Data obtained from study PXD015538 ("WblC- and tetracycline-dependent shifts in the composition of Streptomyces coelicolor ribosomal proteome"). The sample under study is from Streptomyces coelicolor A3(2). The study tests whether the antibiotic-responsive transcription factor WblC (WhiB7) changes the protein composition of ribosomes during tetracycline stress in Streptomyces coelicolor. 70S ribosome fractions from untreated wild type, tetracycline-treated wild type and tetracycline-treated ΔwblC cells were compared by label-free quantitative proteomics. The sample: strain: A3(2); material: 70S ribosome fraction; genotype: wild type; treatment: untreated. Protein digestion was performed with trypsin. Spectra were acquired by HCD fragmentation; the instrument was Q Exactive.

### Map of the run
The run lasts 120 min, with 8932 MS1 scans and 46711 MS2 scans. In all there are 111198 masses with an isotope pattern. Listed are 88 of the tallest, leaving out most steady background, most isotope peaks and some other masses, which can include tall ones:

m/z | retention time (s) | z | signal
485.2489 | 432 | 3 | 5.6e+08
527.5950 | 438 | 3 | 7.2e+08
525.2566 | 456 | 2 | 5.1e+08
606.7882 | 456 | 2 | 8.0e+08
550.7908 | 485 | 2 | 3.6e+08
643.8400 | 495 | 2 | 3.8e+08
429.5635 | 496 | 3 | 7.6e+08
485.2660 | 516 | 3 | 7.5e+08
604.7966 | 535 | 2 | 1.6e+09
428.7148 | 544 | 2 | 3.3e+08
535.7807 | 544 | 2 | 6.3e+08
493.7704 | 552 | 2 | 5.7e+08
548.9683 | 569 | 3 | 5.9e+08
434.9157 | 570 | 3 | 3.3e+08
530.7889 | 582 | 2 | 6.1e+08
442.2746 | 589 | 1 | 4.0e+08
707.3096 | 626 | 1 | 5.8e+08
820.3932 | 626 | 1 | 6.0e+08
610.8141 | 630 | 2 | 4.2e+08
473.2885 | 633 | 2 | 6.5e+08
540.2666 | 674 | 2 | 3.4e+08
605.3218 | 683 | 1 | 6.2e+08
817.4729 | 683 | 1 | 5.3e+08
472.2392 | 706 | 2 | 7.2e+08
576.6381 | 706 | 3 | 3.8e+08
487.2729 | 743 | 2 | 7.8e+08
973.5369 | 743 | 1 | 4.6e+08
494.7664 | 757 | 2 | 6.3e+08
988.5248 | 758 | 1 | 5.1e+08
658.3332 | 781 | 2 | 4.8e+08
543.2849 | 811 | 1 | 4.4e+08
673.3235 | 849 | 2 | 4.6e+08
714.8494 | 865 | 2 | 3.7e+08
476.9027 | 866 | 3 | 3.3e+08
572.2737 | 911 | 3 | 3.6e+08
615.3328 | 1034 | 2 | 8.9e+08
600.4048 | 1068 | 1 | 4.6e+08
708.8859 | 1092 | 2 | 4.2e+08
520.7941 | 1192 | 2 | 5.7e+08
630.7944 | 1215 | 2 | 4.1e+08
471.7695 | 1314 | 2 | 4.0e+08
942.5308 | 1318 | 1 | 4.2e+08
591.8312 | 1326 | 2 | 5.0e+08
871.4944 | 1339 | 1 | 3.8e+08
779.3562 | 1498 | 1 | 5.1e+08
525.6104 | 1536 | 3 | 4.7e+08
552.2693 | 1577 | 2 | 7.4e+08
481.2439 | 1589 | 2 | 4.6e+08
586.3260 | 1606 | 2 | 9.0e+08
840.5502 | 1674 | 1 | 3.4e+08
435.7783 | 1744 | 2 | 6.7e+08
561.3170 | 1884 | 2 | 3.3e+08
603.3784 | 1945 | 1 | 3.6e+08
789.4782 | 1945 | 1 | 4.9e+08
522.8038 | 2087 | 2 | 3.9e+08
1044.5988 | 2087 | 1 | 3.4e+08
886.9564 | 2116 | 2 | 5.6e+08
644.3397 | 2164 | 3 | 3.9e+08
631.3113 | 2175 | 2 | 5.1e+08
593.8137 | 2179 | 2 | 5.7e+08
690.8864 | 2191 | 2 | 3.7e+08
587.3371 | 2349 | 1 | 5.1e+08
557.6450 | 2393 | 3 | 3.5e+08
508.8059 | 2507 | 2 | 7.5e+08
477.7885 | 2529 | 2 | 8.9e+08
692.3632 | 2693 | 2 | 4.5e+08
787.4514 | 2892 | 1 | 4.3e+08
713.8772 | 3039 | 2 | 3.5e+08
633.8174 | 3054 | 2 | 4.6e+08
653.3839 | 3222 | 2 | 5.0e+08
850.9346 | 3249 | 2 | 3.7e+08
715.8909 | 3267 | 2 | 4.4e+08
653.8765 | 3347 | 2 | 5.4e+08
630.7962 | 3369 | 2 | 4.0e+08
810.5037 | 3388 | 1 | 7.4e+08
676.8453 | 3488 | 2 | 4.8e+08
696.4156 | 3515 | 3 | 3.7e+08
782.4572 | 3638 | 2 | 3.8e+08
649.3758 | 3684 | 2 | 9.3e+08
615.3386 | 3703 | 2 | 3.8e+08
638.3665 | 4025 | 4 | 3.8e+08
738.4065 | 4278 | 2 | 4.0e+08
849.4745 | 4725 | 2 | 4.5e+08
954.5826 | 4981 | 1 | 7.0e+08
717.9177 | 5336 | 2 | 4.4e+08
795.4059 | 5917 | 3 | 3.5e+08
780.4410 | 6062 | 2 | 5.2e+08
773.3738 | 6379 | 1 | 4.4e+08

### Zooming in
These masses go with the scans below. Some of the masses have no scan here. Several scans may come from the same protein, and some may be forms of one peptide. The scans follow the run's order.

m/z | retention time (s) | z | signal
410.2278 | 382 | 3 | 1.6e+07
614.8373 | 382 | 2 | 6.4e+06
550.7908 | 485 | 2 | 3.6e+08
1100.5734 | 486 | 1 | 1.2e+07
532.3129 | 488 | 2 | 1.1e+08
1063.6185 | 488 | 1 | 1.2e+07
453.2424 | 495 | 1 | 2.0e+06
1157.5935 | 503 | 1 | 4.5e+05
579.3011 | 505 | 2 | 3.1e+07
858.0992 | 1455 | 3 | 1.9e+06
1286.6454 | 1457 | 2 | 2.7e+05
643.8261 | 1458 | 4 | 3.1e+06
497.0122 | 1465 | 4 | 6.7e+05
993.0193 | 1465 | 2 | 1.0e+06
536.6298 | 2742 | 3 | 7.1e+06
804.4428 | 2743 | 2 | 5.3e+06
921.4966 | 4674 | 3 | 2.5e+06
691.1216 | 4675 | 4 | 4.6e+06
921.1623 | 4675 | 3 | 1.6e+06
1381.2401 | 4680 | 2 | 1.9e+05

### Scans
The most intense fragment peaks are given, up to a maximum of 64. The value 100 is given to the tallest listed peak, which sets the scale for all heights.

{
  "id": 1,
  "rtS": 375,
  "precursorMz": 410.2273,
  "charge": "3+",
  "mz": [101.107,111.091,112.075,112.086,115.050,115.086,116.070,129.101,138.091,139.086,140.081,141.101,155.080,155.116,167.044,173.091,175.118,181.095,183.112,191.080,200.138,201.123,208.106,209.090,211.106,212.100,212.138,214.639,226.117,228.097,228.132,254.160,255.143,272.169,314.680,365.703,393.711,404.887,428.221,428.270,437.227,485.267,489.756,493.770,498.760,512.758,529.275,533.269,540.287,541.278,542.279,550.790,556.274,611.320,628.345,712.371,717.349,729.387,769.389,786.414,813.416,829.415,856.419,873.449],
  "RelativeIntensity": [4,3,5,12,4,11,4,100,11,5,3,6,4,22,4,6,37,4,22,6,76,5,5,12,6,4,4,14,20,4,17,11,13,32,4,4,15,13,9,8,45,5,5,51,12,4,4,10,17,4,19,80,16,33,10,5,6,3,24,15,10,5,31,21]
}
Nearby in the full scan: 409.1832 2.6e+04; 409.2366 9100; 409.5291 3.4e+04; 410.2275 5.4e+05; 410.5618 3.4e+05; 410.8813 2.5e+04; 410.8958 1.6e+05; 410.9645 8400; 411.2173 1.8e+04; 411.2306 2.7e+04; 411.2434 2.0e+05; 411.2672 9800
Sequences that fit: {"KNLSGTAERPR": "99%"}
From: Large ribosomal subunit protein uL18 (rplR, P46788)
Assignments: 175.118 y_1, 272.169 y_2, 428.270 y_3, 214.639 y_3++, 628.345 y_5, 314.680 y_5++, 729.387 y_6, 786.414 y_7, 393.711 y_7++, 873.449 y_8, 437.227 y_8++, 493.770 y_9++, 550.790 y_10++, 254.160 y_2-H2O, 255.143 y_2-NH3, 540.287 y_4-NH3, 611.320 y_5-NH3, 712.371 y_6-NH3, 769.389 y_7-NH3, 856.419 y_8-NH3, 428.221 y_8-H2O++, 542.279 y_10-NH3++, 226.117 b_2-NH3, 101.107 a_1, 155.080 TA-H2O internal, 173.091 TA internal, 183.112 LS-H2O internal, 200.138 NL-CO internal, 201.123 LS internal, 228.132 NL internal, 112.086 immonium R-NH3

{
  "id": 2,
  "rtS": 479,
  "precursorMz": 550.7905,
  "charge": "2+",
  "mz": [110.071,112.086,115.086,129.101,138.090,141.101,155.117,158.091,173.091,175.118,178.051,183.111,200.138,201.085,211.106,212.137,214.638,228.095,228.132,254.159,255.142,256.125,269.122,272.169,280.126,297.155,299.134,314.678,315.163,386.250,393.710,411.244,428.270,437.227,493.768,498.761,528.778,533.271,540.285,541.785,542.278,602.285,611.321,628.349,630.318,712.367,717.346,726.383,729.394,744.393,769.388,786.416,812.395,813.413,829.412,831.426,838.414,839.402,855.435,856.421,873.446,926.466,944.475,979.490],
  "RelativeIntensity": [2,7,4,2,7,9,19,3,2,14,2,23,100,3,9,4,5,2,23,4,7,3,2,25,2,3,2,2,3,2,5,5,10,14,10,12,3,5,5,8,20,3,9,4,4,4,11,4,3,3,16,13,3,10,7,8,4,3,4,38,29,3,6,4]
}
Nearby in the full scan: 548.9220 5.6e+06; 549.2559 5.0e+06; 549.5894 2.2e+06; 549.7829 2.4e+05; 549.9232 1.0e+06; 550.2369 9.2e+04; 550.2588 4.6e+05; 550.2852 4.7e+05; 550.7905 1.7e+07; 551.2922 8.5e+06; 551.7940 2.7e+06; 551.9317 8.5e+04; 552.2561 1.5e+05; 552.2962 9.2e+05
Against scan 1, this peptide measures about 128.09 Da lighter. The peaks in common include that scan's y_5, y_5++, y_6, y_7, y_7++, y_8, y_8++ and y_9++.
Sequences that fit: {"NLSGTAERPR": "99%"}
From: Large ribosomal subunit protein uL18 (rplR, P46788)
Assignments: 175.118 y_1, 272.169 y_2, 428.270 y_3, 628.349 y_5, 314.678 y_5++, 729.394 y_6, 786.416 y_7, 393.710 y_7++, 873.446 y_8, 437.227 y_8++, 493.768 y_9++, 228.132 b_2, 315.163 b_3, 829.412 b_8, 926.466 b_9, 158.091 y_1-NH3, 254.159 y_2-H2O, 255.142 y_2-NH3, 411.244 y_3-NH3, 540.285 y_4-NH3, 611.321 y_5-NH3, 712.367 y_6-NH3, 769.388 y_7-NH3, 855.435 y_8-H2O, 856.421 y_8-NH3, 211.106 b_2-NH3, 297.155 b_3-H2O, 200.138 a_2, 541.785 precursor-H2O++, 542.278 precursor-NH3++, 173.091 TA internal, 201.085 AE internal, 112.086 immonium R-NH3

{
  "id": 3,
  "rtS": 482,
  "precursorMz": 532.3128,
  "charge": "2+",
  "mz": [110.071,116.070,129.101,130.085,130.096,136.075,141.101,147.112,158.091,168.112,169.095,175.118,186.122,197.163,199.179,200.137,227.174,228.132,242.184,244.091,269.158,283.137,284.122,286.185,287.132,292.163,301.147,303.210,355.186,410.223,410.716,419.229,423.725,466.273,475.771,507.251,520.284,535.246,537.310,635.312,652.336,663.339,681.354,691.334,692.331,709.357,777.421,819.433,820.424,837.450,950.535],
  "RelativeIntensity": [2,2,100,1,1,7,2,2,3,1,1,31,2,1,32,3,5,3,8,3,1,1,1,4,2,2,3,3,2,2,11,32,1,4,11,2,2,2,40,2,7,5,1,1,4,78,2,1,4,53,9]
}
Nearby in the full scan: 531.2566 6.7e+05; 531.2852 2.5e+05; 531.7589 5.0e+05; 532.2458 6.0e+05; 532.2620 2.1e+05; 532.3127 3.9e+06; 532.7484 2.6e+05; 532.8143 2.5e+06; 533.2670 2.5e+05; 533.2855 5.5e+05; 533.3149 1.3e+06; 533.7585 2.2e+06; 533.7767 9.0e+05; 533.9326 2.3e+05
Sequences that fit: {"ILKGDAYKR": "99%"}
From: Large ribosomal subunit protein uL18 (rplR, P46788)
Assignments: 175.118 y_1, 303.210 y_2, 466.273 y_3, 537.310 y_4, 269.158 y_4++, 652.336 y_5, 709.357 y_6, 355.186 y_6++, 837.450 y_7, 419.229 y_7++, 950.535 y_8, 475.771 y_8++, 227.174 b_2, 158.091 y_1-NH3, 286.185 y_2-NH3, 520.284 y_4-NH3, 635.312 y_5-NH3, 692.331 y_6-NH3, 819.433 y_7-H2O, 820.424 y_7-NH3, 410.223 y_7-H2O++, 410.716 y_7-NH3++, 199.179 a_2, 186.122 KG internal, 242.184 LK internal, 244.091 GDA internal, 292.163 YK internal, 301.147 KGD internal, 136.075 immonium Y

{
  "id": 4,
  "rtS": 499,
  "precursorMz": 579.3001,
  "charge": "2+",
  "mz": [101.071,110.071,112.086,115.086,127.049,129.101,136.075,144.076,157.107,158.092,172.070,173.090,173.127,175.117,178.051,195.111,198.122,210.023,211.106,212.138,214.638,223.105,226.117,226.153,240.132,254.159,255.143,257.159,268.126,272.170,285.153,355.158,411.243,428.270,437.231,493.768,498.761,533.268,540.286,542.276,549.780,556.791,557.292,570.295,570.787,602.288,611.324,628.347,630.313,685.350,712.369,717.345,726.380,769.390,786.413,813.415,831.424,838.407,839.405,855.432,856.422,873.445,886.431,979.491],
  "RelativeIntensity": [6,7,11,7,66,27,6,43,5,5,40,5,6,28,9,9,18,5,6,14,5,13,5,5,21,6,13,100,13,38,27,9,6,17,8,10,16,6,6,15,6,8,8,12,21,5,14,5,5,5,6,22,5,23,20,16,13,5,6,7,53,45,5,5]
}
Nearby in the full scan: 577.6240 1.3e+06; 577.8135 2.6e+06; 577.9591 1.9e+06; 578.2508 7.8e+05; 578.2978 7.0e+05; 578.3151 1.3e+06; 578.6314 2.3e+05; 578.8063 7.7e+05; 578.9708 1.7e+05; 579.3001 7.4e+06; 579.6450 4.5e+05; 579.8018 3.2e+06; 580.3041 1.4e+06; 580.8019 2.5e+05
Relative to scan 2, the neutral mass is about 57.02 Da heavier. Recurring here: that scan's y_1, y_2, y_3, y_5, y_7, y_8, y_8++ and y_9++. Moved by the same mass: scan 2's b_2 to 285.153, b_8 to 886.431.
Sequences that fit: {"(cam)-NLSGTAERPR": "90%"}
From: Large ribosomal subunit protein uL18 (rplR, P46788)
Assignments: 175.117 y_1, 272.170 y_2, 428.270 y_3, 628.347 y_5, 786.413 y_7, 873.445 y_8, 437.231 y_8++, 493.768 y_9++, 172.070 b_1, 285.153 b_2, 886.431 b_8, 157.107 y_1-H2O, 158.092 y_1-NH3, 254.159 y_2-H2O, 255.143 y_2-NH3, 411.243 y_3-NH3, 540.286 y_4-NH3, 611.324 y_5-NH3, 712.369 y_6-NH3, 769.390 y_7-NH3, 855.432 y_8-H2O, 856.422 y_8-NH3, 268.126 b_2-NH3, 355.158 b_3-NH3, 144.076 a_1, 257.159 a_2, 570.295 precursor-H2O++, 570.787 precursor-NH3++, 173.090 TA internal, 112.086 immonium R-NH3

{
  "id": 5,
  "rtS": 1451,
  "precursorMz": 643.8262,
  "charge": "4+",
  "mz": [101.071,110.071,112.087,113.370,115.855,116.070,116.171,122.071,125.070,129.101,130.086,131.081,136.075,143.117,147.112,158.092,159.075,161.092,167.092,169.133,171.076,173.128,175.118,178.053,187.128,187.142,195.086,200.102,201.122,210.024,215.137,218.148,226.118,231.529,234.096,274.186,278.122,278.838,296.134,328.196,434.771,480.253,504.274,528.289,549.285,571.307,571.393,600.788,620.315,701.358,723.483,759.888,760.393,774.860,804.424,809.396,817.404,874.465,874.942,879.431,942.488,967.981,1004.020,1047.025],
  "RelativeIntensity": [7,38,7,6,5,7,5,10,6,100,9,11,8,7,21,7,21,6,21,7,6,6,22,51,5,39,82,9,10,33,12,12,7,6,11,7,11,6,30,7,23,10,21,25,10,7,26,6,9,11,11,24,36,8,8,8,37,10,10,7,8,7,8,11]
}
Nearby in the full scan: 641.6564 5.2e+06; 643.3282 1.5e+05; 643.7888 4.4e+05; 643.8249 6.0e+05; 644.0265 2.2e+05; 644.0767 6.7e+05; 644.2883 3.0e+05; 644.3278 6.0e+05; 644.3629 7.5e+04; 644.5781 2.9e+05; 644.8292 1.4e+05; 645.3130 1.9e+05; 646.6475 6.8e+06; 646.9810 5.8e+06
Sequences that fit: {"GHTLASASTLDTSIRGGEADKSAQAK": "90%"}
From: Large ribosomal subunit protein uL18 (rplR, P46788)
Assignments: 147.112 y_1, 218.148 y_2, 504.274 y_5, 759.888 y_15++, 817.404 y_16++, 967.981 y_19++, 1047.025 y_21++, 195.086 b_2, 296.134 b_3, 480.253 b_5, 809.396 b_25+++, 129.101 y_1-H2O, 130.086 y_1-NH3, 201.122 y_2-NH3, 328.196 y_3-H2O, 278.122 b_3-H2O, 620.315 b_7-H2O, 167.092 a_2, 101.071 immonium Q, 110.071 immonium H, 112.087 immonium R-NH3, 760.393 y_15++ isotope

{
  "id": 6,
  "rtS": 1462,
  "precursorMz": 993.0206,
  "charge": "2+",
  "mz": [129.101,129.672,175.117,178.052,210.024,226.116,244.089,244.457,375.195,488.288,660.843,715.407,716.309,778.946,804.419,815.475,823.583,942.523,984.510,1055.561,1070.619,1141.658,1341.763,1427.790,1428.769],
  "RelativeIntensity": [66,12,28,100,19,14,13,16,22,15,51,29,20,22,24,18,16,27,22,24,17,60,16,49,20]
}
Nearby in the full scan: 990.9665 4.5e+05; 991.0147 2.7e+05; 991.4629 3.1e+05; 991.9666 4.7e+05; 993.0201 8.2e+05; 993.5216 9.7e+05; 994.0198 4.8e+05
Sequences that fit: {"GGEADKSAQAKQVGALVAER": "90%"}
From: Large ribosomal subunit protein uL18 (rplR, P46788)
Assignments: 175.117 y_1, 375.195 y_3, 715.407 y_7, 942.523 y_9, 1070.619 y_10, 1141.658 y_11, 1427.790 y_14, 244.089 b_3, 716.309 b_8, 984.510 precursor-NH3++

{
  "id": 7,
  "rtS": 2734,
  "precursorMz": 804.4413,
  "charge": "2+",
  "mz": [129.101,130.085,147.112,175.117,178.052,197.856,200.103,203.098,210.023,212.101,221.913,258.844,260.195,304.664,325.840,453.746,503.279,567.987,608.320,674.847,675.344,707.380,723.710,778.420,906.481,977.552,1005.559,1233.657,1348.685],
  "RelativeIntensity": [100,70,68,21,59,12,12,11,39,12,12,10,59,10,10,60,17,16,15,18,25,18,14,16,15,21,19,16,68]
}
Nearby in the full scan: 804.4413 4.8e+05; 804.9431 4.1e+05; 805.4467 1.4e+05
Sequences that fit: {"SNRHIVAQVIDDIK": "99%"}
From: Large ribosomal subunit protein uL18 (rplR, P46788)
Assignments: 147.112 y_1, 260.195 y_2, 608.320 b_5, 707.380 b_6, 778.420 b_7, 906.481 b_8, 453.746 b_8++, 1005.559 b_9, 503.279 b_9++, 1233.657 b_11, 1348.685 b_12, 674.847 b_12++, 129.101 y_1-H2O, 130.085 y_1-NH3, 977.552 a_9, 200.103 AQ internal, 675.344 b_12++ isotope

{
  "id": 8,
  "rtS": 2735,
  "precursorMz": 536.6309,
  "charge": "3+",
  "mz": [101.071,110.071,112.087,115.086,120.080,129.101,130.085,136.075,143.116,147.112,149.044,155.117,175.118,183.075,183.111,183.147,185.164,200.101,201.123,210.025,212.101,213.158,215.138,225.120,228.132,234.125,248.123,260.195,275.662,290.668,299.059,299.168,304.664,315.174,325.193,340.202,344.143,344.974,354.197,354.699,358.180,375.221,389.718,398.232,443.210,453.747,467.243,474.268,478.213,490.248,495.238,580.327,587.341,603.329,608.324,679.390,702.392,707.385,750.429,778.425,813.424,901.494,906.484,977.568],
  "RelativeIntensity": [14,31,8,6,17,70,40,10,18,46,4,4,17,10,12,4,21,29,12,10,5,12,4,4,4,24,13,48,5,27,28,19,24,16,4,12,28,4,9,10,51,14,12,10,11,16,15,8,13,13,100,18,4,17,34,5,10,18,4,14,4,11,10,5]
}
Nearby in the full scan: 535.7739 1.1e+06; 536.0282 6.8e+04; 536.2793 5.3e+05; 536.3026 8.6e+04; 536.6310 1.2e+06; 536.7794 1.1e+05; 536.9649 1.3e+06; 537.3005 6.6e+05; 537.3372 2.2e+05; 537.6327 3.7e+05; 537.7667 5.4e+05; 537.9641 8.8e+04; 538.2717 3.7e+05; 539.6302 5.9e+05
The same neutral mass as scan 7, in a different charge state and at about the same time. Shared peaks include scan 7's b_5, b_6, b_7, b_8, b_8++, y_1 and y_2.
Sequences that fit: {"SNRHIVAQVIDDIK": "99%"}
From: Large ribosomal subunit protein uL18 (rplR, P46788)
Assignments: 147.112 y_1, 260.195 y_2, 375.221 y_3, 490.248 y_4, 603.329 y_5, 702.392 y_6, 901.494 y_8, 358.180 b_3, 495.238 b_4, 248.123 b_4++, 608.324 b_5, 304.664 b_5++, 707.385 b_6, 354.197 b_6++, 778.425 b_7, 389.718 b_7++, 906.484 b_8, 453.747 b_8++, 129.101 y_1-H2O, 130.085 y_1-NH3, 813.424 y_7-NH3, 478.213 b_4-NH3, 467.243 a_4, 580.327 a_5, 679.390 a_6, 750.429 a_7, 185.164 IV-CO internal, 200.101 AQ internal, 213.158 IV internal, 228.132 QV internal, 299.168 VAQ internal, 344.143 IDD internal, 443.210 VIDD internal, 101.071 immonium Q, 110.071 immonium H, 112.087 immonium R-NH3

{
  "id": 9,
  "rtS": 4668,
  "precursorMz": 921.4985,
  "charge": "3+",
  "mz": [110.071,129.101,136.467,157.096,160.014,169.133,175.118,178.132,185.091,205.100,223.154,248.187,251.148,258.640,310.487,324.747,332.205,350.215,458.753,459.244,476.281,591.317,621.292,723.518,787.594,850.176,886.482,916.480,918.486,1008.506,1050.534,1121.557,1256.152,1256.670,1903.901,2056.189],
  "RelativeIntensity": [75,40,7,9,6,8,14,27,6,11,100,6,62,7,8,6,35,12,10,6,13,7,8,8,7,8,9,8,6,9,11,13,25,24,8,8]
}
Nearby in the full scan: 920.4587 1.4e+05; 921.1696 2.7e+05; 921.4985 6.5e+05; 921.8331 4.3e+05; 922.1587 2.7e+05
Sequences that fit: {"HIVAQVIDDIKGHTLASASTLDTSIR selected as M+1": "90%"}
From: Large ribosomal subunit protein uL18 (rplR, P46788)
Assignments: 175.118 y_1, 476.281 y_4, 591.317 y_5, 1050.534 y_10, 1121.557 y_11, 1256.152 y_24++, 251.148 b_2, 350.215 b_3, 459.244 y_4-NH3, 332.205 b_3-H2O, 223.154 a_2, 110.071 immonium H

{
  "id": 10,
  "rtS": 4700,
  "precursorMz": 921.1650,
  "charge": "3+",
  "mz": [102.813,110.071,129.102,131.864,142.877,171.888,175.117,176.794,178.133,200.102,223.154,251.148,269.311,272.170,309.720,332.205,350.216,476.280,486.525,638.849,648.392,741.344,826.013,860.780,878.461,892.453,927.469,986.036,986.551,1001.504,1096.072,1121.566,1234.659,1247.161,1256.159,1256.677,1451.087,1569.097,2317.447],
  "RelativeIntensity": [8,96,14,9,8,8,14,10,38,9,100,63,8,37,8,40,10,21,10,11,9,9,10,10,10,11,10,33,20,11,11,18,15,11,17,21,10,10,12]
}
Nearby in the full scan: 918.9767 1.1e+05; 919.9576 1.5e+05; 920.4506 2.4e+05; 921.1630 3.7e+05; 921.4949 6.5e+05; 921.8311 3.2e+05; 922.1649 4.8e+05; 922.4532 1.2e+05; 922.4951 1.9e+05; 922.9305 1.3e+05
Sequences that fit: {"HIVAQVIDDIKGHTLASASTLDTSIR": "90%"}
From: Large ribosomal subunit protein uL18 (rplR, P46788)
Assignments: 175.117 y_1, 476.280 y_4, 892.453 y_8, 1121.566 y_11, 1234.659 y_12, 1256.159 y_24++, 251.148 b_2, 350.216 b_3, 1247.161 y_24-H2O++, 332.205 b_3-H2O, 223.154 a_2, 200.102 AQ internal, 110.071 immonium H

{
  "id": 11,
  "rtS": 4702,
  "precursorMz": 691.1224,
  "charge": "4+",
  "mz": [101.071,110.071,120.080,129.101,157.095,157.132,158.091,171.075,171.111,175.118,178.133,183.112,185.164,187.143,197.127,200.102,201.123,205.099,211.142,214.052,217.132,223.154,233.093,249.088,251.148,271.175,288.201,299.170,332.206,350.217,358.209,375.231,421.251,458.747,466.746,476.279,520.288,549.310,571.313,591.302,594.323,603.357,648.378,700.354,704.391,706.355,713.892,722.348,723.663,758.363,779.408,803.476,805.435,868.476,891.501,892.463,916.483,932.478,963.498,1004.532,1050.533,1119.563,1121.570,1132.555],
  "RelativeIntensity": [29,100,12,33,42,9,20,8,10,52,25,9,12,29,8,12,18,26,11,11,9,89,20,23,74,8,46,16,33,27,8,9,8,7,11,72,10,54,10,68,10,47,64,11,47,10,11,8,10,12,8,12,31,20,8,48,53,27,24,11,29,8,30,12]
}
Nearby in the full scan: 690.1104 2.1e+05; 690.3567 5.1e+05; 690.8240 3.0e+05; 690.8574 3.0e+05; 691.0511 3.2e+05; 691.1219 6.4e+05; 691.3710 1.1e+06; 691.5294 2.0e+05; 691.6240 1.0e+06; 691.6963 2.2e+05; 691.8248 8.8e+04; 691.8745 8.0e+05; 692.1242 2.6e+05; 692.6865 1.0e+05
Same neutral mass as scan 10, in a different charge state and at about the same time. Recurring here: scan 10's b_2, b_3, y_1, y_4, y_8 and y_11.
Sequences that fit: {"HIVAQVIDDIKGHTLASASTLDTSIR": "99%"}
From: Large ribosomal subunit protein uL18 (rplR, P46788)
Assignments: 175.118 y_1, 288.201 y_2, 375.231 y_3, 476.279 y_4, 591.302 y_5, 704.391 y_6, 805.435 y_7, 892.463 y_8, 963.498 y_9, 1050.533 y_10, 1121.570 y_11, 251.148 b_2, 350.217 b_3, 421.251 b_4, 549.310 b_5, 648.378 b_6, 713.892 b_13++, 571.313 b_16+++, 158.091 y_1-NH3, 271.175 y_2-NH3, 358.209 y_3-NH3, 332.206 b_3-H2O, 223.154 a_2, 171.111 VA internal, 183.112 SI-H2O internal, 200.102 AQ internal, 201.123 SI internal, 299.170 VAQ internal, 101.071 immonium Q, 110.071 immonium H

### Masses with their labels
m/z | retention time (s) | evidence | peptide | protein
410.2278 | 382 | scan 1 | KNLSGTAERPR | rplR
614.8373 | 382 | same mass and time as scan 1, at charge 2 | KNLSGTAERPR | rplR
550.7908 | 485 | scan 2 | NLSGTAERPR | rplR
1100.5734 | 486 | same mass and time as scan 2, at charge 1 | NLSGTAERPR | rplR
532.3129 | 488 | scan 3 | ILKGDAYKR | rplR
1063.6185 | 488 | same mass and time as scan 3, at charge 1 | ILKGDAYKR | rplR
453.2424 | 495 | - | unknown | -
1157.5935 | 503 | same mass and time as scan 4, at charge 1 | (cam)-NLSGTAERPR | rplR
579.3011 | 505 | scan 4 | (cam)-NLSGTAERPR | rplR
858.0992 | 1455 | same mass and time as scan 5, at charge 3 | GHTLASASTLDTSIRGGEADKSAQAK | rplR
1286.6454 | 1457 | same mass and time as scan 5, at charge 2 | GHTLASASTLDTSIRGGEADKSAQAK | rplR
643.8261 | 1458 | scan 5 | GHTLASASTLDTSIRGGEADKSAQAK | rplR
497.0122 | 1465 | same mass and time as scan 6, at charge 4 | GGEADKSAQAKQVGALVAER | rplR
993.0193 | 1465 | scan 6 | GGEADKSAQAKQVGALVAER | rplR
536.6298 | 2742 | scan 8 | SNRHIVAQVIDDIK | rplR
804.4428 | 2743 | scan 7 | SNRHIVAQVIDDIK | rplR
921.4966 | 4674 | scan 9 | HIVAQVIDDIKGHTLASASTLDTSIR selected as M+1 | rplR
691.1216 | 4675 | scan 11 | HIVAQVIDDIKGHTLASASTLDTSIR | rplR
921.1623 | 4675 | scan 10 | HIVAQVIDDIKGHTLASASTLDTSIR | rplR
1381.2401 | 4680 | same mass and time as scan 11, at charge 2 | HIVAQVIDDIKGHTLASASTLDTSIR | rplR

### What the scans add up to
- Scans 1, 2, 3, 4, 5, 6, 7, 8, 9, 10 and 11: 7 peptides of Large ribosomal subunit protein uL18 (rplR, P46788). These scans cover residues 7-15, 27-37 and 43-91 of its 127 residues.